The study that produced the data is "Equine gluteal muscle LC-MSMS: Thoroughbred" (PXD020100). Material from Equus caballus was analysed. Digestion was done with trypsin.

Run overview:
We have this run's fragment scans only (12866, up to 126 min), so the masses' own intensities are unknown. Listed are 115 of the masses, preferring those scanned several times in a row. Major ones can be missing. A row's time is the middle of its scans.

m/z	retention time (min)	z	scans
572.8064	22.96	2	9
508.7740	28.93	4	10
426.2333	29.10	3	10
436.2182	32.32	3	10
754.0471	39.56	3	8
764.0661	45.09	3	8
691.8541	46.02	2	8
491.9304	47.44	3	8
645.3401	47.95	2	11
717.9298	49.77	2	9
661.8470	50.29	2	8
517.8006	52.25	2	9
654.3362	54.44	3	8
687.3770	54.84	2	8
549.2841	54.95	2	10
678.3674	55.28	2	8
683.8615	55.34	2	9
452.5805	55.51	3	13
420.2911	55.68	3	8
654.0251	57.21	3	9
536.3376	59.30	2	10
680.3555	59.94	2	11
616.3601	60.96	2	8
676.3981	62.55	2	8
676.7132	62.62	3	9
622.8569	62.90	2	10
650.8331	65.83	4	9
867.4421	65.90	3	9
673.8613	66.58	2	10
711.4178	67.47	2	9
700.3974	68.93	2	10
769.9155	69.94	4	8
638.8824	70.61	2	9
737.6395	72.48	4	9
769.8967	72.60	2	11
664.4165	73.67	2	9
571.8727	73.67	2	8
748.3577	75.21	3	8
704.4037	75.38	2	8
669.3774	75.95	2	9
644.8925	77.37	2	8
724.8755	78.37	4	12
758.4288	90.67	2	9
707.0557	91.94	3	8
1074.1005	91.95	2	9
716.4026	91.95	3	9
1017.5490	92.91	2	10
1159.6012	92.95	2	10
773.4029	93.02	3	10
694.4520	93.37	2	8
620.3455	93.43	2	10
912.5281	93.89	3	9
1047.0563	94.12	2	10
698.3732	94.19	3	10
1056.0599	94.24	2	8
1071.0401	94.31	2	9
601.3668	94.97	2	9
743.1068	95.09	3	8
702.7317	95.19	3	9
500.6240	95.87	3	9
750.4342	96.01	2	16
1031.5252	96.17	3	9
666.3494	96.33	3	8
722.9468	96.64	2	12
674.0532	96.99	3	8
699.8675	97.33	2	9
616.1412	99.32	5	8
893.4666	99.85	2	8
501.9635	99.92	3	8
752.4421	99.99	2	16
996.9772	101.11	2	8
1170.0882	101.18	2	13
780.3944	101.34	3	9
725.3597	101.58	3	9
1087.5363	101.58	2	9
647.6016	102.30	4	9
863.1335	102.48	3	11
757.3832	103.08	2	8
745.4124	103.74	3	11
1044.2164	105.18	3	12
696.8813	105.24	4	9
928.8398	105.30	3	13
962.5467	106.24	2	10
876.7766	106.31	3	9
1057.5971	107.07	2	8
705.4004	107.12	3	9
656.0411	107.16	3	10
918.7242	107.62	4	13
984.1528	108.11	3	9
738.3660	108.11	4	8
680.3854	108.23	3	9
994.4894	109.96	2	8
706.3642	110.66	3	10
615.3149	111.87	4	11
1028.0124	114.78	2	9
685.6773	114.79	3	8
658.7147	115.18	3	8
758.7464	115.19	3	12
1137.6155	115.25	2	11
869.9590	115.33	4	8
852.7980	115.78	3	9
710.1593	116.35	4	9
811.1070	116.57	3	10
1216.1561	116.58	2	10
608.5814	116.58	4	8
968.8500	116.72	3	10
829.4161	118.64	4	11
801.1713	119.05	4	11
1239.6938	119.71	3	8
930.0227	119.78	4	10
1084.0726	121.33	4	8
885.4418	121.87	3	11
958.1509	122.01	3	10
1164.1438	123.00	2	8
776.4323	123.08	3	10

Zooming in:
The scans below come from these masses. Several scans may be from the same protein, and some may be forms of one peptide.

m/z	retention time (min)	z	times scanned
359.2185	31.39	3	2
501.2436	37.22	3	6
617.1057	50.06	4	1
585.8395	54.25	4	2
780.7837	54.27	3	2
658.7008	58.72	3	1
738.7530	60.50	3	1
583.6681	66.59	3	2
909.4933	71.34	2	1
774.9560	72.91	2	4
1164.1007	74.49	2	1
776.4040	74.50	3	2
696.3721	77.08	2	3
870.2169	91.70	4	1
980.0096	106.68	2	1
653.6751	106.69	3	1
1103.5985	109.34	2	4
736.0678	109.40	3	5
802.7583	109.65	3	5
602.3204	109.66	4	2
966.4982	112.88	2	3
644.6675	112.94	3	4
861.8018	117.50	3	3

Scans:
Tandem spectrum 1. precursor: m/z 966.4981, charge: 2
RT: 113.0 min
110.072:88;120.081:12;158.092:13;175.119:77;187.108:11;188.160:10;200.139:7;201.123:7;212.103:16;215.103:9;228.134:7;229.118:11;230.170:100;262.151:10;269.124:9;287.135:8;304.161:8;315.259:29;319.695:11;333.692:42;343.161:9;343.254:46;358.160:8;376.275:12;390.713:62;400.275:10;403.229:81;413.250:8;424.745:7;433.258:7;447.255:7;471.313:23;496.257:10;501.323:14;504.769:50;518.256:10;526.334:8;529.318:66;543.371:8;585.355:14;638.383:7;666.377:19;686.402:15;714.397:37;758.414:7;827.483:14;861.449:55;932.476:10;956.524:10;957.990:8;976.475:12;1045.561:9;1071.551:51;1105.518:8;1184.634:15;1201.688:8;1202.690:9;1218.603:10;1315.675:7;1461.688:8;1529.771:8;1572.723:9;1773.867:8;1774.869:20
Fragment matches:
y(1)+ +R	175.119
y(2)+ +E	304.161
y(3)+ +V	403.229
y(4)+ +D	518.256
y(7)+ +LMV	861.449
y(8)+ +D	976.475
y(9)+ +E	1105.518
y(10)+ +I	1218.603
y(12)+ +NE	1461.688
b(1)+ +(tmt)-L	343.254
b(2)+ +Q	471.313
b(3)+ +N	585.355
b(4)+ +E	714.397
b(5)+ +I	827.483
b(6)+ +E	956.524
b(7)+ +D	1071.551
b(8)+ +L	1184.634
b(9)+ +M	1315.675
b(11)+ +VD	1529.771
y(1)-NH3+	158.092
y(2)-NH3+	287.135
y(13)-NH3+	1572.723
a(1)+	315.259
a(4)+	686.402
prec-NH3++	957.990
internal VD-CO	187.108
internal DL-CO	201.123
internal VD	215.103
internal DL	229.118
internal IED	358.160
intact tag	230.170
Ranked matches:
1. (tmt)-LQNEIEDLMVDVER	99%
Source protein: Myosin-7 (MYH7, Q8MJU9)

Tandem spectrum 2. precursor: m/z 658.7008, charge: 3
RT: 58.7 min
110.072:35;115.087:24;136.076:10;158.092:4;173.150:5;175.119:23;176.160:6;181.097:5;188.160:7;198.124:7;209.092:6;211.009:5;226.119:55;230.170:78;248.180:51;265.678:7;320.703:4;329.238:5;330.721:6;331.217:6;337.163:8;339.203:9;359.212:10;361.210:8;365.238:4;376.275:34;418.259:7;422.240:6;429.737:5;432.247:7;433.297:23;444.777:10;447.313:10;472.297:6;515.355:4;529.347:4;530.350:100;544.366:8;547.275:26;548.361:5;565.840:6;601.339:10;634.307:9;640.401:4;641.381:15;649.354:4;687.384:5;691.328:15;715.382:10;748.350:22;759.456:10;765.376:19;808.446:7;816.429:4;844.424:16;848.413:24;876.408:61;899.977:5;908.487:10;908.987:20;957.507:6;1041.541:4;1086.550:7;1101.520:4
Fragment matches:
y(1)+ +R	175.119
y(3)++ +QK(tmt)	330.721
y(5)++ +VE	444.777
y(7)++ +LE	565.840
y(9)++ +NE	687.384
y(11)++ +LE	808.446
b(1)+ +(tmt)-E	359.212
b(2)+ +L	472.297
b(3)+ +E	601.339
b(4)+ +N	715.382
b(5)+ +E	844.424
b(6)+ +L	957.507
b(7)+ +E	1086.550
y(1)-NH3+	158.092
y(2)-NH3+	515.355
a(1)+	331.217
a(5)+	816.429
intact tag	230.170
Ranked matches:
1. (tmt)-ELENELEVEQK(tmt)R	90%
Source protein: Myosin-7 (MYH7, Q8MJU9)

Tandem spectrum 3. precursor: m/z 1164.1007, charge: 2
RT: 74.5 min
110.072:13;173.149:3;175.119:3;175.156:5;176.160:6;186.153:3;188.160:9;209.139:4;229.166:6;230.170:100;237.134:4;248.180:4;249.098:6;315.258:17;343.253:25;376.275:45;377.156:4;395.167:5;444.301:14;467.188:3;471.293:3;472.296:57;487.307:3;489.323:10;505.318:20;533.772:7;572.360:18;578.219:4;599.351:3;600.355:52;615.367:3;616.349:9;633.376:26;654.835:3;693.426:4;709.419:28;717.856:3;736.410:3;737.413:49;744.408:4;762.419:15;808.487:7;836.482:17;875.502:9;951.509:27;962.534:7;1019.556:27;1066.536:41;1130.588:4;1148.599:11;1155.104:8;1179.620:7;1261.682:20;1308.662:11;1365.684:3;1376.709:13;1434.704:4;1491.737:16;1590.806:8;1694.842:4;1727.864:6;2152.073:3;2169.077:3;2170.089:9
Fragment matches:
y(1)+ +K(tmt)	376.275
y(2)+ +E	505.318
y(3)+ +Q	633.376
y(4)+ +E	762.419
y(5)+ +L	875.502
y(6)+ +S	962.534
y(7)+ +G	1019.556
y(8)+ +E	1148.599
y(9)+ +L	1261.682
y(10)+ +D	1376.709
y(11)+ +D	1491.737
y(12)+ +V	1590.806
y(13)+ +H	1727.864
b(1)+ +(tmt)-L	343.253
b(2)+ +E	472.296
b(3)+ +Q	600.355
b(4)+ +H	737.413
b(5)+ +V	836.482
b(6)+ +D	951.509
b(7)+ +D	1066.536
b(8)+ +L	1179.620
b(9)+ +E	1308.662
b(9)++	654.835
b(10)+ +G	1365.684
b(13)+ +SLE	1694.842
y(2)-H2O+	487.307
y(3)-H2O+	615.367
y(3)-NH3+	616.349
y(4)-H2O+	744.408
y(8)-H2O+	1130.588
b(11)-H2O+	1434.704
b(11)-H2O++	717.856
a(1)+	315.258
a(2)+	444.301
a(3)+	572.360
a(4)+	709.419
a(5)+	808.487
prec-H2O++	1155.104
internal HV-CO	209.139
internal HV	237.134
internal EQH-H2O	377.156
internal EQH	395.167
internal HVDD	467.188
imm H	110.072
intact tag	230.170
Ranked matches:
1. (tmt)-LEQHVDDLEGSLEQEK(tmt)	99%
Source protein: Myosin-7 (MYH7, Q8MJU9)

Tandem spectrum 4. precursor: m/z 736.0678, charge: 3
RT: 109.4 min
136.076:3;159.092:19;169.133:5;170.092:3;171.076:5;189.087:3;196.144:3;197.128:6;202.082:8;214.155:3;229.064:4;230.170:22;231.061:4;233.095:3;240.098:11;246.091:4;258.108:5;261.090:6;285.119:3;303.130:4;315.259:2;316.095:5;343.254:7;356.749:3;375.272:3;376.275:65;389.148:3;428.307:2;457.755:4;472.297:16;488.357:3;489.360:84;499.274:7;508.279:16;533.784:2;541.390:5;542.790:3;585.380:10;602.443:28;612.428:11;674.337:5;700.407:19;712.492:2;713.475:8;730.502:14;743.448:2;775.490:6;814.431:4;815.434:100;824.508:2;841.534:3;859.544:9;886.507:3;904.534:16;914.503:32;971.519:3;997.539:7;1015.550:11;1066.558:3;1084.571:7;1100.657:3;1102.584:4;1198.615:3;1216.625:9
Fragment matches:
y(1)+ +K(tmt)	376.275
y(2)+ +I	489.360
y(3)+ +I	602.443
y(4)+ +Q	730.502
y(5)+ +E	859.544
b(1)+ +(tmt)-L	343.254
b(2)+ +E	472.297
b(3)+ +L	585.380
b(4)+ +D	700.407
b(5)+ +D	815.434
b(6)+ +V	914.503
b(7)+ +T	1015.550
b(8)+ +S	1102.584
b(9)+ +N	1216.625
y(4)-H2O+	712.492
y(4)-NH3+	713.475
y(5)-H2O+	841.534
b(7)-H2O+	997.539
b(8)-H2O+	1084.571
b(9)-H2O+	1198.615
a(1)+	315.259
a(6)+	886.507
internal TS-H2O	171.076
internal TS	189.087
internal SN	202.082
internal DD	231.061
internal ME-CO	233.095
internal EQ-H2O	240.098
internal NM	246.091
internal EQ	258.108
internal ME	261.090
internal TSN-H2O	285.119
internal TSN	303.130
internal MEQ	389.148
intact tag	230.170
Ranked matches:
1. (tmt)-LELDDVTSNMEQIIK(tmt)	99%
Source protein: Myosin-7 (MYH7, Q8MJU9)

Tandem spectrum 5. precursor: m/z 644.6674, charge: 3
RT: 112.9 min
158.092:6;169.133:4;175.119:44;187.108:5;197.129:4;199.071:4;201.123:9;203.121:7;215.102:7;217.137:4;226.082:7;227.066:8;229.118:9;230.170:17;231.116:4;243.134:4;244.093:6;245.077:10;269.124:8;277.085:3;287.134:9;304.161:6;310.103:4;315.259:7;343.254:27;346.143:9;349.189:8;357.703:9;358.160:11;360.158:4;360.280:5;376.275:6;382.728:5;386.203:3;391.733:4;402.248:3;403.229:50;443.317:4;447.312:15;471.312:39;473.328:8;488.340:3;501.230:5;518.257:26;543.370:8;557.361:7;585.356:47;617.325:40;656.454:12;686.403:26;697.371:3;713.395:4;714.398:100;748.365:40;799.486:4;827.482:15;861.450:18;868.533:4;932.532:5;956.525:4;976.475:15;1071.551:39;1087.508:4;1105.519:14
The same neutral mass as scan 1, at another charge and at about the same time. The peaks in common include that scan's b(7)+, y(1)+, y(2)+, y(3)+, y(4)+, y(7)+, y(8)+ and y(9)+.
Fragment matches:
y(1)+ +R	175.119
y(2)+ +E	304.161
y(3)+ +V	403.229
y(4)+ +D	518.257
y(5)+ +V	617.325
y(6)+ +M	748.365
y(7)+ +L	861.450
y(8)+ +D	976.475
y(9)+ +E	1105.519
b(1)+ +(tmt)-L	343.254
b(2)+ +Q	471.312
b(3)+ +N	585.356
b(4)+ +E	714.398
b(5)+ +I	827.482
b(6)+ +E	956.525
b(7)+ +D	1071.551
y(1)-NH3+	158.092
y(2)-NH3+	287.134
y(3)-NH3+	386.203
y(4)-NH3+	501.230
y(9)-H2O+	1087.508
b(4)-NH3+	697.371
a(1)+	315.259
a(2)+	443.317
a(3)+	557.361
a(4)+	686.403
a(5)+	799.486
internal VD-CO	187.108
internal DL-CO	201.123
internal MV-CO	203.121
internal VD	215.102
internal NE-H2O	226.082
internal ED-H2O	227.066
internal DL	229.118
internal MV	231.116
internal EI	243.134
internal NE	244.093
internal ED	245.077
internal MVD	346.143
internal IED	358.160
internal DLM	360.158
intact tag	230.170
Ranked matches:
1. (tmt)-LQNEIEDLMVDVER	99%
Source protein: Myosin-7 (MYH7, Q8MJU9)

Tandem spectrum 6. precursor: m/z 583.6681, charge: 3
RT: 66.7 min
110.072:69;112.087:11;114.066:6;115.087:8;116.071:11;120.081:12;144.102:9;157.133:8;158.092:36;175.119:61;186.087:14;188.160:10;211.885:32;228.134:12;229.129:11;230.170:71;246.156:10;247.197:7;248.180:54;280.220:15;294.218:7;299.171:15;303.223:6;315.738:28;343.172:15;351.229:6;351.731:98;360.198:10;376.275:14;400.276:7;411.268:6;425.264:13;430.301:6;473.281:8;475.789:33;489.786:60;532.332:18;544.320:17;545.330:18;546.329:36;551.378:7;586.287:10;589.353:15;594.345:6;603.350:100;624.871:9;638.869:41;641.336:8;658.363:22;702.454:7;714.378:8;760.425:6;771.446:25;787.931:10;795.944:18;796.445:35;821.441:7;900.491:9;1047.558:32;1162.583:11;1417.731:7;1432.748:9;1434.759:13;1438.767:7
Fragment matches:
y(1)+ +R	175.119
y(2)+ +A	246.156
y(3)+ +N	360.198
y(4)+ +L	473.281
y(5)+ +A	544.320
y(6)+ +N	658.363
y(7)+ +L	771.446
y(8)+ +E	900.491
y(9)+ +F	1047.558
y(10)+ +D	1162.583
b(1)++ +(tmt)-K(tmt)	294.218
b(2)+ +D	702.454
b(2)++	351.731
b(3)++ +F	425.264
b(4)++ +E	489.786
b(5)++ +L	546.329
b(6)++ +N	603.350
b(7)++ +A	638.869
y(1)-NH3+	158.092
y(2)-NH3+	229.129
y(3)-NH3+	343.172
y(6)-NH3+	641.336
b(6)-H2O++	594.345
internal NA	186.087
internal LN	228.134
internal LNA	299.171
imm R-NH3	112.087
imm F	120.081
intact tag	230.170
Ranked matches:
1. (tmt)-K(tmt)DFELNALNAR	99%
Source protein: Myosin-7 (MYH7, Q8MJU9)

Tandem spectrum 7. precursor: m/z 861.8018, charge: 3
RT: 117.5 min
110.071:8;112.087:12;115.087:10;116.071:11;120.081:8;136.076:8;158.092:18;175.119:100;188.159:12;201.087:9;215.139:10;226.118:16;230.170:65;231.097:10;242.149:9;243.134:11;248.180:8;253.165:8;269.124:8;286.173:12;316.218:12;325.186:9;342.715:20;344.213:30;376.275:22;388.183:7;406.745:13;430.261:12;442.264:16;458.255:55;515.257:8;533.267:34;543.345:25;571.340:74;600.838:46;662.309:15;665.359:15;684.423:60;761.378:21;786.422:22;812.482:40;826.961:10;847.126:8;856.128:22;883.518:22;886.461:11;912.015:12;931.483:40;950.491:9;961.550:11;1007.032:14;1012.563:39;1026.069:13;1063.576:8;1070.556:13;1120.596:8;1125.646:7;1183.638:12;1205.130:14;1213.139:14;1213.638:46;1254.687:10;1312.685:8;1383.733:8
Fragment matches:
y(1)+ +R	175.119
y(4)+ +QTE	533.267
y(5)+ +E	662.309
y(6)+ +V	761.378
y(8)+ +AV	931.483
y(10)++ +LR	600.838
y(11)++ +E	665.359
y(13)++ +LE	786.422
y(15)++ +AE	886.461
y(16)++ +Q	950.491
y(17)++ +L	1007.032
y(18)++ +L	1063.576
y(19)++ +N	1120.596
b(1)+ +(tmt)-N	344.213
b(2)+ +N	458.255
b(3)+ +L	571.340
b(4)+ +L	684.423
b(5)+ +Q	812.482
b(6)+ +A	883.518
b(7)+ +E	1012.563
b(8)+ +L	1125.646
b(9)+ +E	1254.687
b(10)+ +E	1383.733
b(12)++ +LR	826.961
b(14)++ +AV	912.015
b(15)++ +V	961.550
b(16)++ +E	1026.069
y(1)-NH3+	158.092
y(3)-NH3+	388.183
y(4)-H2O+	515.257
y(9)-NH3+	1070.556
y(10)-NH3+	1183.638
y(11)-NH3+	1312.685
a(1)+	316.218
a(2)+	430.261
a(3)+	543.345
prec-NH3+++	856.128
internal AE	201.087
internal EL-CO	215.139
internal TE	231.097
internal LQ	242.149
internal EL	243.134
imm R-NH3	112.087
intact tag	230.170
Ranked matches:
1. (tmt)-NNLLQAELEELRAVVEQTER	99%
Source protein: Myosin-7 (MYH7, Q8MJU9)

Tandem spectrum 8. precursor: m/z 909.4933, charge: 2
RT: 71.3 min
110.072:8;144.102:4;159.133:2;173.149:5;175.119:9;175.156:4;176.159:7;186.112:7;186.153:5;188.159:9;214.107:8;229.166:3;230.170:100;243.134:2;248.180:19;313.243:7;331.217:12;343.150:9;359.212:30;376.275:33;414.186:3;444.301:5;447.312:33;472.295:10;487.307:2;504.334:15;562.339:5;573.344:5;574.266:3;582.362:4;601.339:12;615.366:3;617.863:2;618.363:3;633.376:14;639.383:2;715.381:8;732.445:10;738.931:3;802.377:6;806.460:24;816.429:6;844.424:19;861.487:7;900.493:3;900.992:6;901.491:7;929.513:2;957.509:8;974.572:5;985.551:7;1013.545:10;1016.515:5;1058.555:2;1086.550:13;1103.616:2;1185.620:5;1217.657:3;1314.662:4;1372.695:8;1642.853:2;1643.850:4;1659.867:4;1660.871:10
Relative to scan 2, the neutral mass is about 156.11 Da lighter. Shared peaks include scan 2's b(1)+, b(2)+, b(3)+, b(4)+, b(5)+, b(6)+ and b(7)+.
Fragment matches:
y(1)+ +K(tmt)	376.275
y(2)+ +Q	504.334
y(3)+ +E	633.376
y(4)+ +V	732.445
y(5)+ +E	861.487
y(6)+ +L	974.572
y(7)+ +E	1103.616
y(8)+ +N	1217.657
b(1)+ +(tmt)-E	359.212
b(2)+ +L	472.295
b(3)+ +E	601.339
b(4)+ +N	715.381
b(5)+ +E	844.424
b(6)+ +L	957.509
b(7)+ +E	1086.550
b(8)+ +V	1185.620
b(9)+ +E	1314.662
y(2)-NH3+	487.307
y(3)-H2O+	615.366
a(1)+	331.217
a(2)+	444.301
a(3)+	573.344
a(5)+	816.429
a(6)+	929.513
a(7)+	1058.555
prec-H2O++	900.493
prec-NH3++	900.992
intact tag	230.170
prec-NH3++ iso1	901.491
Ranked matches:
1. (tmt)-ELENELEVEQK(tmt)	99%
Source protein: Myosin-7 (MYH7, Q8MJU9)

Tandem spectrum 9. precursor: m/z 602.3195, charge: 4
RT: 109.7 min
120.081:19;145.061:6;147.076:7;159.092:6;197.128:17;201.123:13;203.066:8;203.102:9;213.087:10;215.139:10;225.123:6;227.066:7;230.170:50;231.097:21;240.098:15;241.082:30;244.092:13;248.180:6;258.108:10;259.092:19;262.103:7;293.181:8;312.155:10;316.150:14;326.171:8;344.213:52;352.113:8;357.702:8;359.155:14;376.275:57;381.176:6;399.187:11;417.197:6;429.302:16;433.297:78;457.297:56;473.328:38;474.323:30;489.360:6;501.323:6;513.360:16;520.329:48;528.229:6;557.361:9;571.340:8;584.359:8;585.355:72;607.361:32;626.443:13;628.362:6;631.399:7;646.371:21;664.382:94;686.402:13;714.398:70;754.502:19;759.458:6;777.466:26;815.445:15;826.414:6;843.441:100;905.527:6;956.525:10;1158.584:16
Fragment matches:
y(1)+ +K(tmt)	376.275
y(2)+ +G	433.297
y(3)+ +S	520.329
y(4)+ +S	607.361
y(5)+ +G	664.382
y(6)+ +L	777.466
y(7)+ +Q	905.527
b(1)+ +(tmt)-N	344.213
b(2)+ +L	457.297
b(3)+ +Q	585.355
b(4)+ +E	714.398
b(5)+ +E	843.441
b(6)+ +I	956.525
b(8)+ +SD	1158.584
y(5)-H2O+	646.371
y(6)-H2O+	759.458
b(5)-NH3+	826.414
a(2)+	429.302
a(3)+	557.361
a(4)+	686.402
a(5)+	815.445
internal GS	145.061
internal LT-H2O	197.128
internal IS	201.123
internal SD	203.066
internal TE-CO	203.102
internal TE-H2O	213.087
internal LT	215.139
internal TE	231.097
internal QE-H2O	240.098
internal EE-H2O	241.082
internal QE	258.108
internal EE	259.092
internal ISD	316.150
internal TEQ	359.155
internal SDLT	417.197
intact tag	230.170
Ranked matches:
1. (tmt)-NLQEEISDLTEQLGSSGK(tmt)	99%
Source protein: Myosin-7 (MYH7, Q8MJU9)

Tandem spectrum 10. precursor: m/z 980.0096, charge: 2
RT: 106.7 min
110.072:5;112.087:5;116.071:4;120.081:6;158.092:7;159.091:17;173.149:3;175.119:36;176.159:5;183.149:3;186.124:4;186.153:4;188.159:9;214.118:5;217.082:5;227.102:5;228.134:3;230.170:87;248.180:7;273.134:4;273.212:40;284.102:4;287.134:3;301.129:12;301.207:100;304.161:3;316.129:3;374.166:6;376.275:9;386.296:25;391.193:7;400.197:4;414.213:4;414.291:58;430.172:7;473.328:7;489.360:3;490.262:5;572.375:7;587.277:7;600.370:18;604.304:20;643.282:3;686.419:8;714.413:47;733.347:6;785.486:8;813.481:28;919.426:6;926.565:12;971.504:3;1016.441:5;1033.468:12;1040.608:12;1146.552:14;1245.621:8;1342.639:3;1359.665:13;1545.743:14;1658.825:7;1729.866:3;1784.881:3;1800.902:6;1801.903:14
Fragment matches:
y(1)+ +R	175.119
y(2)+ +E	304.161
y(3)+ +S	391.193
y(4)+ +V	490.262
y(5)+ +N	604.304
y(6)+ +E	733.347
y(7)+ +W	919.426
y(8)+ +N	1033.468
y(9)+ +I	1146.552
y(10)+ +V	1245.621
y(11)+ +N	1359.665
y(12)+ +W	1545.743
y(13)+ +I	1658.825
b(1)+ +(tmt)-A	301.207
b(2)+ +I	414.291
b(3)+ +W	600.370
b(4)+ +N	714.413
b(5)+ +V	813.481
b(6)+ +I	926.565
b(7)+ +N	1040.608
y(1)-NH3+	158.092
y(2)-NH3+	287.134
y(3)-NH3+	374.166
y(5)-NH3+	587.277
y(8)-NH3+	1016.441
y(11)-NH3+	1342.639
a(1)+	273.212
a(2)+	386.296
a(3)+	572.375
a(4)+	686.419
a(5)+	785.486
prec-NH3++	971.504
internal NV-CO	186.124
internal NV	214.118
internal SE	217.082
internal IN	228.134
internal WN-CO	273.134
internal WN	301.129
internal WE	316.129
internal WNV	400.197
internal IWN	414.213
internal NWE	430.172
imm R-NH3	112.087
imm W	159.091
intact tag	230.170
Ranked matches:
1. (tmt)-AIWNVINWENVSER	99%
Source protein: Superoxide dismutase [Mn], mitochondrial (SOD2, Q9XS41)

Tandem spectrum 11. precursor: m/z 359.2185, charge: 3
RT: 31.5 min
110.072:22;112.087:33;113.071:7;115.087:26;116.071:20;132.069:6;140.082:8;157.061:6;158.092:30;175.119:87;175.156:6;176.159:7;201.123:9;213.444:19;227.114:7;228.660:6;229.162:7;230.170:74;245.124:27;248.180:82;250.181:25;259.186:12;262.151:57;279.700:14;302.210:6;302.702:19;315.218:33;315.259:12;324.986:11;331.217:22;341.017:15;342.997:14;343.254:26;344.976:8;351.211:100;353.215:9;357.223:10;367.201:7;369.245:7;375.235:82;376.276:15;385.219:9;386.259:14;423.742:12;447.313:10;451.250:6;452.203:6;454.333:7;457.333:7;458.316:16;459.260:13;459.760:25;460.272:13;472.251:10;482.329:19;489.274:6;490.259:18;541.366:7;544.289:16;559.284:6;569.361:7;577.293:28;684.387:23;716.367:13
Fragment matches:
y(1)+ +R	175.119
y(2)+ +S	262.151
y(3)+ +L	375.235
y(4)+ +D	490.259
y(5)+ +S	577.293
y(6)++ +R	367.201
b(1)+ +(tmt)-L	343.254
b(2)++ +R	250.181
b(4)++ +SD	351.211
y(1)-NH3+	158.092
y(2)-NH3+	245.124
y(3)-H2O+	357.223
y(4)-H2O+	472.251
y(5)-H2O+	559.284
y(6)-NH3+	716.367
b(2)-NH3+	482.329
b(3)-NH3+	569.361
b(4)-NH3+	684.387
a(1)+	315.259
prec-H2O+++	353.215
internal LS	201.123
imm R-NH3	112.087
intact tag	230.170
Ranked matches:
1. (tmt)-LRSDLSR	99%
Source protein: Myosin-7 (MYH7, Q8MJU9)

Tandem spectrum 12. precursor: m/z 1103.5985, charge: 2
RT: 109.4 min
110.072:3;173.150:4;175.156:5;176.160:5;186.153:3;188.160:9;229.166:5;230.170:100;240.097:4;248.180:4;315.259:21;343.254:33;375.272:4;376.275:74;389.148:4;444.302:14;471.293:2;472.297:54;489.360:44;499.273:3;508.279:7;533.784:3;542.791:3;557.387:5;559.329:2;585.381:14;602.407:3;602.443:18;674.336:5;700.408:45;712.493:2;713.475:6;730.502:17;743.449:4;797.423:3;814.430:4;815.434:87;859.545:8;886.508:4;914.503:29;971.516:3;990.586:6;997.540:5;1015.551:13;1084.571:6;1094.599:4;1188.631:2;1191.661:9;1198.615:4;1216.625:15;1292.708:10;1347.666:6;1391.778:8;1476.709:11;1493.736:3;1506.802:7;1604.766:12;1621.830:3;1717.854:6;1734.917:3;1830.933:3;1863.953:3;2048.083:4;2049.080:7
Same neutral mass as scan 4, in a different charge state and at about the same time. Recurring here: that scan's b(6)+, b(7)+, b(9)+, y(1)+, y(2)+, y(3)+, y(4)+ and y(5)+.
Fragment matches:
y(1)+ +K(tmt)	376.275
y(2)+ +I	489.360
y(3)+ +I	602.443
y(4)+ +Q	730.502
y(5)+ +E	859.545
y(6)+ +M	990.586
y(8)+ +SN	1191.661
y(9)+ +T	1292.708
y(10)+ +V	1391.778
y(11)+ +D	1506.802
y(12)+ +D	1621.830
y(13)+ +L	1734.917
y(14)+ +E	1863.953
b(1)+ +(tmt)-L	343.254
b(2)+ +E	472.297
b(3)+ +L	585.381
b(4)+ +D	700.408
b(5)+ +D	815.434
b(6)+ +V	914.503
b(7)+ +T	1015.551
b(9)+ +SN	1216.625
b(10)+ +M	1347.666
b(11)+ +E	1476.709
b(12)+ +Q	1604.766
b(13)+ +I	1717.854
b(14)+ +I	1830.933
y(4)-H2O+	712.493
y(4)-NH3+	713.475
b(5)-H2O+	797.423
b(7)-H2O+	997.540
b(8)-H2O+	1084.571
b(9)-H2O+	1198.615
a(1)+	315.259
a(2)+	444.302
a(3)+	557.387
a(6)+	886.508
a(9)+	1188.631
prec-H2O++	1094.599
internal MEQ	389.148
intact tag	230.170
Ranked matches:
1. (tmt)-LELDDVTSNMEQIIK(tmt)	99%
Source protein: Myosin-7 (MYH7, Q8MJU9)

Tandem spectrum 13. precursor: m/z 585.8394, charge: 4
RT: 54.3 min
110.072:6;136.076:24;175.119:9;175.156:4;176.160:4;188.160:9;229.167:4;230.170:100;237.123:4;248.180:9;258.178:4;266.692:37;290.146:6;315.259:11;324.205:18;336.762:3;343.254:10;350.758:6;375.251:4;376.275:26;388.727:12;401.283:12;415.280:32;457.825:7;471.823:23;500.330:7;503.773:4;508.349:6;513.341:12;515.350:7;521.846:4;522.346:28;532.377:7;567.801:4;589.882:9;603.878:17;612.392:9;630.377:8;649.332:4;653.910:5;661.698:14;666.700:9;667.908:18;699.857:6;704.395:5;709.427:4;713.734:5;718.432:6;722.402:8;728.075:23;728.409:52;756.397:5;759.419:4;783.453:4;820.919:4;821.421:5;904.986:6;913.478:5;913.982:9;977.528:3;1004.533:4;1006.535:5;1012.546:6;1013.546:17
Fragment matches:
y(1)+ +K(tmt)	376.275
y(2)+ +R	532.377
y(2)++	266.692
y(3)++ +D	324.205
y(4)++ +E	388.727
y(6)+ +TE	1006.535
y(6)++	503.773
y(7)++ +Q	567.801
y(8)++ +Y	649.332
y(9)++ +T	699.857
y(10)++ +L	756.397
y(11)++ +E	820.919
y(12)+++ +K(tmt)	666.700
b(1)+ +(tmt)-I	343.254
b(2)++ +K(tmt)	350.758
b(3)++ +E	415.280
b(4)++ +L	471.823
b(5)++ +T	522.346
b(6)++ +Y	603.878
b(7)++ +Q	667.908
b(8)++ +T	718.432
b(11)++ +EED	904.986
y(2)-NH3+	515.350
y(2)-NH3++	258.178
y(3)-NH3+	630.377
y(4)-NH3+	759.419
b(5)-H2O++	513.341
b(8)-H2O++	709.427
a(1)+	315.259
imm Y	136.076
intact tag	230.170
y(11)++ iso1	821.421
Ranked matches:
1. (tmt)-IK(tmt)ELTYQTEEDRK(tmt)	99%
Source protein: Myosin-7 (MYH7, Q8MJU9)

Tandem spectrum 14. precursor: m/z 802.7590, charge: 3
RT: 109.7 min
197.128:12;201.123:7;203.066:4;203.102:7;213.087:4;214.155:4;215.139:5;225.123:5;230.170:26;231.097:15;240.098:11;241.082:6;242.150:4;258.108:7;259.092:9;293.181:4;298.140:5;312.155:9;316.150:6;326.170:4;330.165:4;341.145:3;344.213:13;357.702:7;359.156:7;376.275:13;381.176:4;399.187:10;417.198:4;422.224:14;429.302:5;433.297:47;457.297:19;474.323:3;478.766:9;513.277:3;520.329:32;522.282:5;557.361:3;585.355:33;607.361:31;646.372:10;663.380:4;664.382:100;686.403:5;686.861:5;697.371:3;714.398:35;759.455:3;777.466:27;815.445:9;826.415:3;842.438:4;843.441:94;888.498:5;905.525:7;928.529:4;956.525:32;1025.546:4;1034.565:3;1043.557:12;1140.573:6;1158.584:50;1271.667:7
The same neutral mass as scan 9, at another charge and at about the same time. Recurring here: that scan's b(8)+, y(1)+, y(2)+, y(3)+, y(4)+, y(5)+, y(6)+ and y(7)+.
Fragment matches:
y(1)+ +K(tmt)	376.275
y(2)+ +G	433.297
y(3)+ +S	520.329
y(4)+ +S	607.361
y(5)+ +G	664.382
y(6)+ +L	777.466
y(7)+ +Q	905.525
y(8)+ +E	1034.565
b(1)+ +(tmt)-N	344.213
b(2)+ +L	457.297
b(3)+ +Q	585.355
b(4)+ +E	714.398
b(5)+ +E	843.441
b(6)+ +I	956.525
b(7)+ +S	1043.557
b(8)+ +D	1158.584
b(9)+ +L	1271.667
y(5)-H2O+	646.372
y(6)-H2O+	759.455
y(7)-NH3+	888.498
b(4)-NH3+	697.371
b(5)-NH3+	826.415
b(7)-H2O+	1025.546
b(8)-H2O+	1140.573
a(2)+	429.302
a(3)+	557.361
a(4)+	686.403
a(5)+	815.445
a(6)+	928.529
internal LT-H2O	197.128
internal IS	201.123
internal SD	203.066
internal TE-CO	203.102
internal TE-H2O	213.087
internal LQ-CO	214.155
internal LT	215.139
internal TE	231.097
internal QE-H2O	240.098
internal EE-H2O	241.082
internal LQ	242.150
internal QE	258.108
internal EE	259.092
internal ISD-H2O	298.140
internal EIS-H2O	312.155
internal ISD	316.150
internal EIS	330.165
internal TEQ-H2O	341.145
internal TEQ	359.156
internal SDLT	417.198
intact tag	230.170
Ranked matches:
1. (tmt)-NLQEEISDLTEQLGSSGK(tmt)	99%
Source protein: Myosin-7 (MYH7, Q8MJU9)

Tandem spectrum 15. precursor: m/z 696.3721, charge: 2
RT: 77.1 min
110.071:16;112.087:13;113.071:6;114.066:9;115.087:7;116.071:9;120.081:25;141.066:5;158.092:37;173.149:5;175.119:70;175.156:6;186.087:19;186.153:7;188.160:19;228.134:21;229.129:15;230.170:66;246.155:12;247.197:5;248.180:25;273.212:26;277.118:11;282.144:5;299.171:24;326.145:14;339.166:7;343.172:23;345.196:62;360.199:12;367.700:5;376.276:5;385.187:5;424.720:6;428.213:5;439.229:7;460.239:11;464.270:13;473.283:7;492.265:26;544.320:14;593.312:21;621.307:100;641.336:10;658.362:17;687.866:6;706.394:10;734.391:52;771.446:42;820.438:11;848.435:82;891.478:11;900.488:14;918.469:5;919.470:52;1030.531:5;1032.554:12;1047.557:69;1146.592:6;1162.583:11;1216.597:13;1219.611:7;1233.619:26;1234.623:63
Relative to scan 6, this peptide measures about 357.25 Da lighter. The peaks in common include scan 6's y(2)+, y(3)+, y(4)+, y(5)+, y(6)+, y(7)+, y(8)+ and y(9)+. Moved by the same mass: scan 6's b(2)+ to 345.196 (b(1)+ here).
Fragment matches:
y(1)+ +R	175.119
y(2)+ +A	246.155
y(3)+ +N	360.199
y(4)+ +L	473.283
y(5)+ +A	544.320
y(6)+ +N	658.362
y(7)+ +L	771.446
y(8)+ +E	900.488
y(9)+ +F	1047.557
b(1)+ +(tmt)-D	345.196
b(2)+ +F	492.265
b(3)+ +E	621.307
b(4)+ +L	734.391
b(5)+ +N	848.435
b(6)+ +A	919.470
b(7)+ +L	1032.554
b(8)+ +N	1146.592
y(1)-NH3+	158.092
y(2)-NH3+	229.129
y(3)-NH3+	343.172
y(6)-NH3+	641.336
y(9)-NH3+	1030.531
a(2)+	464.270
a(3)+	593.312
a(4)+	706.394
a(5)+	820.438
a(6)+	891.478
prec-NH3++	687.866
internal NA	186.087
internal LN	228.134
internal FE	277.118
internal LNA	299.171
internal ELNA	428.213
imm R-NH3	112.087
imm F	120.081
intact tag	230.170
Ranked matches:
1. (tmt)-DFELNALNAR	99%
Source protein: Myosin-7 (MYH7, Q8MJU9)

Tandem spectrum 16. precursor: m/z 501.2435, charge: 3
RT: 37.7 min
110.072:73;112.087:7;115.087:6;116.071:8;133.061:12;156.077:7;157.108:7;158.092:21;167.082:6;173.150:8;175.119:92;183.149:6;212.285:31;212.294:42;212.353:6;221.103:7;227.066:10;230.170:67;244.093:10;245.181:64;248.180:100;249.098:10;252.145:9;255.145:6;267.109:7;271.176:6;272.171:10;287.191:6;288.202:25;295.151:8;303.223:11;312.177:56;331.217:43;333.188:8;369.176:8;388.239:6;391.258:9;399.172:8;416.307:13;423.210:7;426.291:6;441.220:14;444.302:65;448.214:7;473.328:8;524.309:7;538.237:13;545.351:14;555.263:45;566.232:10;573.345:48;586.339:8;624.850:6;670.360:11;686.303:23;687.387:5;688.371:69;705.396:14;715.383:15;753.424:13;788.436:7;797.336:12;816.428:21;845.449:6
Fragment matches:
y(1)+ +R	175.119
y(2)+ +H	312.177
y(3)+ +E	441.220
y(4)+ +N	555.263
y(5)+ +M	686.303
b(1)+ +(tmt)-T	331.217
b(2)+ +L	444.302
b(3)+ +E	573.345
b(4)+ +D	688.371
b(5)+ +Q	816.428
y(1)-H2O+	157.108
y(1)-NH3+	158.092
y(2)-NH3+	295.151
y(3)-H2O+	423.210
y(4)-NH3+	538.237
y(6)-NH3+	797.336
y(6)-NH3++	399.172
b(2)-H2O+	426.291
b(4)-H2O+	670.360
a(1)+	303.223
a(2)+	416.307
a(3)+	545.351
a(5)+	788.436
internal DQ	244.093
internal EH-H2O	249.098
internal EH	267.109
imm H	110.072
imm R-NH3	112.087
intact tag	230.170
Ranked matches:
1. (tmt)-TLEDQMNEHR	99%
Source protein: Myosin-7 (MYH7, Q8MJU9)

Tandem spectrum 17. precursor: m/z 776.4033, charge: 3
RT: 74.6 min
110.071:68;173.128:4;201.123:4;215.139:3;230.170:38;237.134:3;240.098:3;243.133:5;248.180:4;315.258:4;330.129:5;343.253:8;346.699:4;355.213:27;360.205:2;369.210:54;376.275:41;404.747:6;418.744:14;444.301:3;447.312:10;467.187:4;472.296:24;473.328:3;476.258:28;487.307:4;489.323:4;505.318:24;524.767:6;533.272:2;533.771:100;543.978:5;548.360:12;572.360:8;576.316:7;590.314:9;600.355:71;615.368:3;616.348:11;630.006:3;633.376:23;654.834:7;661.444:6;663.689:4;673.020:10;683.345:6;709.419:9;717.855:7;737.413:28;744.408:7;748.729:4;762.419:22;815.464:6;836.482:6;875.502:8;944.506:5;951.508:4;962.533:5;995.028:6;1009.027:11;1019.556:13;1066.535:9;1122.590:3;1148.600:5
Same neutral mass as scan 3, in a different charge state and at about the same time. Shared peaks include that scan's y(1)+, y(2)+, y(3)+, y(4)+, y(5)+, y(6)+, y(7)+ and y(8)+.
Fragment matches:
y(1)+ +K(tmt)	376.275
y(2)+ +E	505.318
y(3)+ +Q	633.376
y(4)+ +E	762.419
y(5)+ +L	875.502
y(6)+ +S	962.533
y(7)+ +G	1019.556
y(8)+ +E	1148.600
b(1)+ +(tmt)-L	343.253
b(2)+ +E	472.296
b(3)+ +Q	600.355
b(4)+ +H	737.413
b(4)++	369.210
b(5)+ +V	836.482
b(5)++	418.744
b(6)+ +D	951.508
b(6)++	476.258
b(7)+ +D	1066.535
b(7)++	533.771
b(8)++ +L	590.314
b(9)++ +E	654.834
b(10)++ +G	683.345
y(2)-H2O+	487.307
y(3)-H2O+	615.368
y(3)-NH3+	616.348
y(4)-H2O+	744.408
b(4)-H2O++	360.205
b(7)-H2O++	524.767
b(11)-H2O++	717.855
a(1)+	315.258
a(2)+	444.301
a(3)+	572.360
a(4)+	709.419
internal SL-CO	173.128
internal SL	201.123
internal LE-CO	215.139
internal HV	237.134
internal LE	243.133
internal VDD	330.129
internal HVDD	467.187
imm H	110.071
intact tag	230.170
Ranked matches:
1. (tmt)-LEQHVDDLEGSLEQEK(tmt)	99%
Source protein: Myosin-7 (MYH7, Q8MJU9)

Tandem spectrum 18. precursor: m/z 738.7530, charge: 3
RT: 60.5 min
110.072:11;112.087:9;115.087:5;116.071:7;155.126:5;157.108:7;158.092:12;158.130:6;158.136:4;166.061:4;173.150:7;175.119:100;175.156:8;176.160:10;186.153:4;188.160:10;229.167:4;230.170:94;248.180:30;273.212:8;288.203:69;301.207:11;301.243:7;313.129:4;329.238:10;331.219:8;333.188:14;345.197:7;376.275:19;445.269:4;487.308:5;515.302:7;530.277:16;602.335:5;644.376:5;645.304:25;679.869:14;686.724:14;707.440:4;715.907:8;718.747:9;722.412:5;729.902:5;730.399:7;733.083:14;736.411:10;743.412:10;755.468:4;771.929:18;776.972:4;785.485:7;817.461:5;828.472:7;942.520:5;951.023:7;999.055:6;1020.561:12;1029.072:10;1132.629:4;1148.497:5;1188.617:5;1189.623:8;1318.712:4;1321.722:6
Fragment matches:
y(1)+ +R	175.119
y(2)+ +R	331.219
y(11)++	785.485
b(1)+ +(tmt)-A	301.207
b(3)+ +ND	530.277
b(4)+ +D	645.304
b(8)++	679.869
b(9)++ +I	736.411
b(10)++ +A	771.929
b(11)++ +I	828.472
b(13)++ +VE	942.520
y(1)-H2O+	157.108
y(1)-NH3+	158.092
y(11)-NH3++	776.972
a(1)+	273.212
prec-NH3+++	733.083
imm R-NH3	112.087
intact tag	230.170
Ranked matches:
1. (tmt)-ANDDLK(tmt)ENIAIVERR	99%
Source protein: Myosin-7 (MYH7, Q8MJU9)

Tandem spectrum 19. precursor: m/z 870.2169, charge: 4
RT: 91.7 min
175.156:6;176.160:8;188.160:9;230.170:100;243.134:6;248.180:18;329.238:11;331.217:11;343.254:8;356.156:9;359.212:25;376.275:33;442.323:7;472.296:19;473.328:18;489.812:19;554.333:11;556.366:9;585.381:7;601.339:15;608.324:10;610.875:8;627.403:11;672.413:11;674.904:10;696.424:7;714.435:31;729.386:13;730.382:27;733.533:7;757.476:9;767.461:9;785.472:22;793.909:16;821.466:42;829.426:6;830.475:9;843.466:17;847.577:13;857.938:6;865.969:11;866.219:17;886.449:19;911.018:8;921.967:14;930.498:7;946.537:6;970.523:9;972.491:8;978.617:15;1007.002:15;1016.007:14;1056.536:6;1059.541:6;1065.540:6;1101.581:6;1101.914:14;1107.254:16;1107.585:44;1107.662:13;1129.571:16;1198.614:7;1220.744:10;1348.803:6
Fragment matches:
y(1)+ +K(tmt)	376.275
y(2)+ +K(tmt)	733.533
y(3)+ +N	847.577
y(4)+ +M	978.617
y(4)++	489.812
y(5)+ +E	1107.662
y(5)++	554.333
y(6)+ +I	1220.744
y(6)++	610.875
y(7)+ +Q	1348.803
y(7)++	674.904
y(13)++	911.018
y(14)++ +A	946.537
b(1)+ +(tmt)-E	359.212
b(2)+ +L	472.296
b(3)+ +E	601.339
b(4)+ +E	730.382
b(5)+ +I	843.466
b(6)+ +S	930.498
b(7)+ +E	1059.541
b(8)++ +R	608.324
b(10)++ +LE	729.386
b(11)++ +E	793.909
b(12)++ +A	829.426
b(13)++ +G	857.938
b(14)++ +G	886.449
b(15)++ +A	921.967
b(16)++ +T	972.491
b(17)++ +S	1016.007
b(18)++ +V	1065.540
b(19)++ +Q	1129.571
b(8)-NH3+	1198.614
b(17)-H2O++	1007.002
b(18)-H2O++	1056.536
a(1)+	331.217
prec-NH3++++	865.969
internal LE	243.134
intact tag	230.170
prec-NH3++++ iso1	866.219
Ranked matches:
1. (tmt)-ELEEISERLEEAGGATSVQIEMNK(tmt)K(tmt)	99%
Source protein: Myosin-7 (MYH7, Q8MJU9)

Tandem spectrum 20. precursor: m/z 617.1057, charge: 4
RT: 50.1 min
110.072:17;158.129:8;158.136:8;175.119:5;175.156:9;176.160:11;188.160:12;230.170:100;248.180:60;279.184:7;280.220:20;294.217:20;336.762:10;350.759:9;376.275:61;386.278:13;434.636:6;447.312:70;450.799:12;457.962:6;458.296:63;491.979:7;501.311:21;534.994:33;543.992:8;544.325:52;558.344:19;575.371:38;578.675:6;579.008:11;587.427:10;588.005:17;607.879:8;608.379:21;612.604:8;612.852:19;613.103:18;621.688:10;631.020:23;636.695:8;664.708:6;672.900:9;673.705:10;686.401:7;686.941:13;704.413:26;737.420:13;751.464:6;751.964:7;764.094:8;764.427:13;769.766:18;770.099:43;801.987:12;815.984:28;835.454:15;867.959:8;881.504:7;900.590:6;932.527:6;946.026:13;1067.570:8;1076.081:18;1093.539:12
Fragment matches:
y(1)+ +K(tmt)	376.275
y(2)+ +A	447.312
y(3)+ +Q	575.371
y(4)+ +E	704.413
y(5)+ +M	835.454
y(7)+ +EE	1093.539
b(1)+ +(tmt)-K(tmt)	587.427
b(1)++	294.217
b(2)++ +L	350.759
b(3)++ +A	386.278
b(4)+ +E	900.590
b(4)++	450.799
b(6)++ +K(tmt)D	686.941
b(6)+++	458.296
b(7)++ +E	751.464
b(7)+++	501.311
b(8)++ +E	815.984
b(8)+++	544.325
b(9)++ +M	881.504
b(9)+++	588.005
b(10)++ +E	946.026
b(10)+++	631.020
b(11)+++ +Q	673.705
y(3)-NH3+	558.344
y(4)-H2O+	686.401
prec-H2O++++	612.604
prec-NH3++++	612.852
intact tag	230.170
prec-NH3++++ iso1	613.103
b(7)++ iso1	751.964
Ranked matches:
1. (tmt)-K(tmt)LAEK(tmt)DEEMEQAK(tmt)	99%
Source protein: Myosin-7 (MYH7, Q8MJU9)

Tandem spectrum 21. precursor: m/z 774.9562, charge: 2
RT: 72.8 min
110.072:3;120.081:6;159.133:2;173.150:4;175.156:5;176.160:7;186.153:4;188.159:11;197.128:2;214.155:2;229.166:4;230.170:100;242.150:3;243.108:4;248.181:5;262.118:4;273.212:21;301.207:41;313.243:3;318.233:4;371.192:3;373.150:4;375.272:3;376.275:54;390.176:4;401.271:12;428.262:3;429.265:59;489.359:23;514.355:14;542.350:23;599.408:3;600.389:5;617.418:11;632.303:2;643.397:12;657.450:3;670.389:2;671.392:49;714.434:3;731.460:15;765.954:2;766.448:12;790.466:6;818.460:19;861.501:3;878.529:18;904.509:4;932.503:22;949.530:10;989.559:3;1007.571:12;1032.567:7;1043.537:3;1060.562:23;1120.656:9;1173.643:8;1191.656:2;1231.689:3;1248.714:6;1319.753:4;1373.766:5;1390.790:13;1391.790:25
Fragment matches:
y(1)+ +K(tmt)	376.275
y(2)+ +I	489.359
y(3)+ +Q	617.418
y(4)+ +N	731.460
y(5)+ +F	878.529
y(6)+ +E	1007.571
y(7)+ +L	1120.656
y(8)+ +Q	1248.714
b(1)+ +(tmt)-A	301.207
b(2)+ +Q	429.265
b(3)+ +L	542.350
b(4)+ +E	671.392
b(5)+ +F	818.460
b(6)+ +N	932.503
b(7)+ +Q	1060.562
b(8)+ +I	1173.643
y(3)-H2O+	599.408
y(3)-NH3+	600.389
y(4)-NH3+	714.434
y(5)-NH3+	861.501
y(6)-H2O+	989.559
y(8)-NH3+	1231.689
b(7)-NH3+	1043.537
a(1)+	273.212
a(2)+	401.271
a(3)+	514.355
a(4)+	643.397
a(5)+	790.466
a(6)+	904.509
a(7)+	1032.567
prec-H2O++	765.954
prec-NH3++	766.448
internal QL-CO	214.155
internal QL	242.150
internal NQ	243.108
internal FN	262.118
internal QLE	371.192
internal FNQ	390.176
imm F	120.081
intact tag	230.170
Ranked matches:
1. (tmt)-AQLEFNQIK(tmt)	99%
Source protein: Myosin-7 (MYH7, Q8MJU9)

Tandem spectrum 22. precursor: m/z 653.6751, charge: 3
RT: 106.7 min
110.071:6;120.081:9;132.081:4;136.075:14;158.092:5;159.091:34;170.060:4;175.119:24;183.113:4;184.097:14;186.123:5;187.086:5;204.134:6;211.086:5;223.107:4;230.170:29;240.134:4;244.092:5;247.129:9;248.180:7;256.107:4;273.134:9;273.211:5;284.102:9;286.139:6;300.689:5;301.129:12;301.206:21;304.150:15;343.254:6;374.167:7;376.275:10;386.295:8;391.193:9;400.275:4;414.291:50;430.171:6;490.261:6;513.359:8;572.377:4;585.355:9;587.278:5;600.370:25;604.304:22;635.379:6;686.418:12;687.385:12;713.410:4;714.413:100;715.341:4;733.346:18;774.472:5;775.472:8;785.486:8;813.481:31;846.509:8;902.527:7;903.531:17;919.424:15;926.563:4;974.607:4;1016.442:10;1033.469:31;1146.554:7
The same neutral mass as scan 10, at another charge and at about the same time. Shared peaks include that scan's y(1)+, y(3)+, y(4)+, y(5)+, y(6)+, y(7)+, y(8)+ and y(9)+.
Fragment matches:
y(1)+ +R	175.119
y(3)+ +SE	391.193
y(4)+ +V	490.261
y(5)+ +N	604.304
y(6)+ +E	733.346
y(7)+ +W	919.424
y(8)+ +N	1033.469
y(9)+ +I	1146.554
b(1)+ +(tmt)-A	301.206
b(2)+ +I	414.291
b(3)+ +W	600.370
b(4)+ +N	714.413
b(5)+ +V	813.481
b(6)+ +I	926.563
y(1)-NH3+	158.092
y(3)-NH3+	374.167
y(5)-NH3+	587.278
y(6)-H2O+	715.341
y(8)-NH3+	1016.442
a(1)+	273.211
a(2)+	386.295
a(3)+	572.377
a(4)+	686.418
a(5)+	785.486
internal EN	244.092
internal WN-CO	273.134
internal WN	301.129
internal NWE	430.171
imm W	159.091
intact tag	230.170
Ranked matches:
1. (tmt)-AIWNVINWENVSER	99%
Source protein: Superoxide dismutase [Mn], mitochondrial (SOD2, Q9XS41)

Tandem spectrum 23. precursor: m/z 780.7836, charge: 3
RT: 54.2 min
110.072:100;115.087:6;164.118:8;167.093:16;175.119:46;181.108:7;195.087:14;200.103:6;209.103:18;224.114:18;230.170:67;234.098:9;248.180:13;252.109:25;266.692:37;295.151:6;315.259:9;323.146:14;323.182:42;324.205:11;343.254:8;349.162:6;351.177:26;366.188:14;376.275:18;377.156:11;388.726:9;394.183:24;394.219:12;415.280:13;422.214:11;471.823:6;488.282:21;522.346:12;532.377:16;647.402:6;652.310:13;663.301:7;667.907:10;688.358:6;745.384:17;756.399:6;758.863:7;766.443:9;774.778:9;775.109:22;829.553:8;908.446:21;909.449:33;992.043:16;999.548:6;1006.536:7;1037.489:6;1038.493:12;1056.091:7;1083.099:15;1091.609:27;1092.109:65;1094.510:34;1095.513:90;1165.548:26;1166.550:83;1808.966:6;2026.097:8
Same neutral mass as scan 13, at another charge and at about the same time. Shared peaks include that scan's b(7)++, y(1)+, y(2)+, y(2)++, y(3)++, y(4)++, y(6)+ and y(10)++.
Fragment matches:
y(1)+ +K(tmt)	376.275
y(2)+ +R	532.377
y(2)++	266.692
y(3)+ +D	647.402
y(3)++	324.205
y(4)++ +E	388.726
y(6)+ +TE	1006.536
y(10)++	756.399
y(12)++ +K(tmt)E	999.548
b(1)+ +(tmt)-I	343.254
b(3)+ +K(tmt)E	829.553
b(3)++	415.280
b(4)++ +L	471.823
b(5)++ +T	522.346
b(7)++ +YQ	667.907
b(11)+	1808.966
a(1)+	315.259
prec-H2O+++	774.778
prec-NH3+++	775.109
intact tag	230.170
Ranked matches:
1. (tmt)-IK(tmt)ELTYQTEEDRK(tmt)	99%
Source protein: Myosin-7 (MYH7, Q8MJU9)

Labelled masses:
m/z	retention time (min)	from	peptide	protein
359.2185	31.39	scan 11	(tmt)-LRSDLSR	MYH7
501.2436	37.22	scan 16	(tmt)-TLEDQMNEHR	MYH7
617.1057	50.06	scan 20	(tmt)-K(tmt)LAEK(tmt)DEEMEQAK(tmt)	MYH7
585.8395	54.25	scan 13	(tmt)-IK(tmt)ELTYQTEEDRK(tmt)	MYH7
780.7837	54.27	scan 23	(tmt)-IK(tmt)ELTYQTEEDRK(tmt)	MYH7
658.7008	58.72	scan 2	(tmt)-ELENELEVEQK(tmt)R	MYH7
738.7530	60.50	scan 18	(tmt)-ANDDLK(tmt)ENIAIVERR	MYH7
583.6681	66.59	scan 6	(tmt)-K(tmt)DFELNALNAR	MYH7
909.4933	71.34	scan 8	(tmt)-ELENELEVEQK(tmt)	MYH7
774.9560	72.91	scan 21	(tmt)-AQLEFNQIK(tmt)	MYH7
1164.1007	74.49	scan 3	(tmt)-LEQHVDDLEGSLEQEK(tmt)	MYH7
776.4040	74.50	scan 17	(tmt)-LEQHVDDLEGSLEQEK(tmt)	MYH7
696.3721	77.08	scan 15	(tmt)-DFELNALNAR	MYH7
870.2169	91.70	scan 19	(tmt)-ELEEISERLEEAGGATSVQIEMNK(tmt)K(tmt)	MYH7
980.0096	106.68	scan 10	(tmt)-AIWNVINWENVSER	SOD2
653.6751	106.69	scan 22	(tmt)-AIWNVINWENVSER	SOD2
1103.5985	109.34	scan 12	(tmt)-LELDDVTSNMEQIIK(tmt)	MYH7
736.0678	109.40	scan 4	(tmt)-LELDDVTSNMEQIIK(tmt)	MYH7
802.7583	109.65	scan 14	(tmt)-NLQEEISDLTEQLGSSGK(tmt)	MYH7
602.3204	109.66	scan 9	(tmt)-NLQEEISDLTEQLGSSGK(tmt)	MYH7
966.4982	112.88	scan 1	(tmt)-LQNEIEDLMVDVER	MYH7
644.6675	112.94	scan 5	(tmt)-LQNEIEDLMVDVER	MYH7
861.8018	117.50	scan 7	(tmt)-NNLLQAELEELRAVVEQTER	MYH7

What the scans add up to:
- Scans 1, 2, 3, 4, 5, 6, 7, 8, 9, 11, 12, 13, 14, 15, 16, 17, 18, 19, 20, 21 and 23: 16 peptides of Myosin-7 (MYH7, Q8MJU9). These scans cover residues 1027-1042, 1083-1093, 1135-1166, 1226-1240, 1251-1260, 1421-1434, 1504-1521, 1561-1569, 1575-1587, 1663-1697, 1821-1832 and 1847-1859 of its 1935 residues.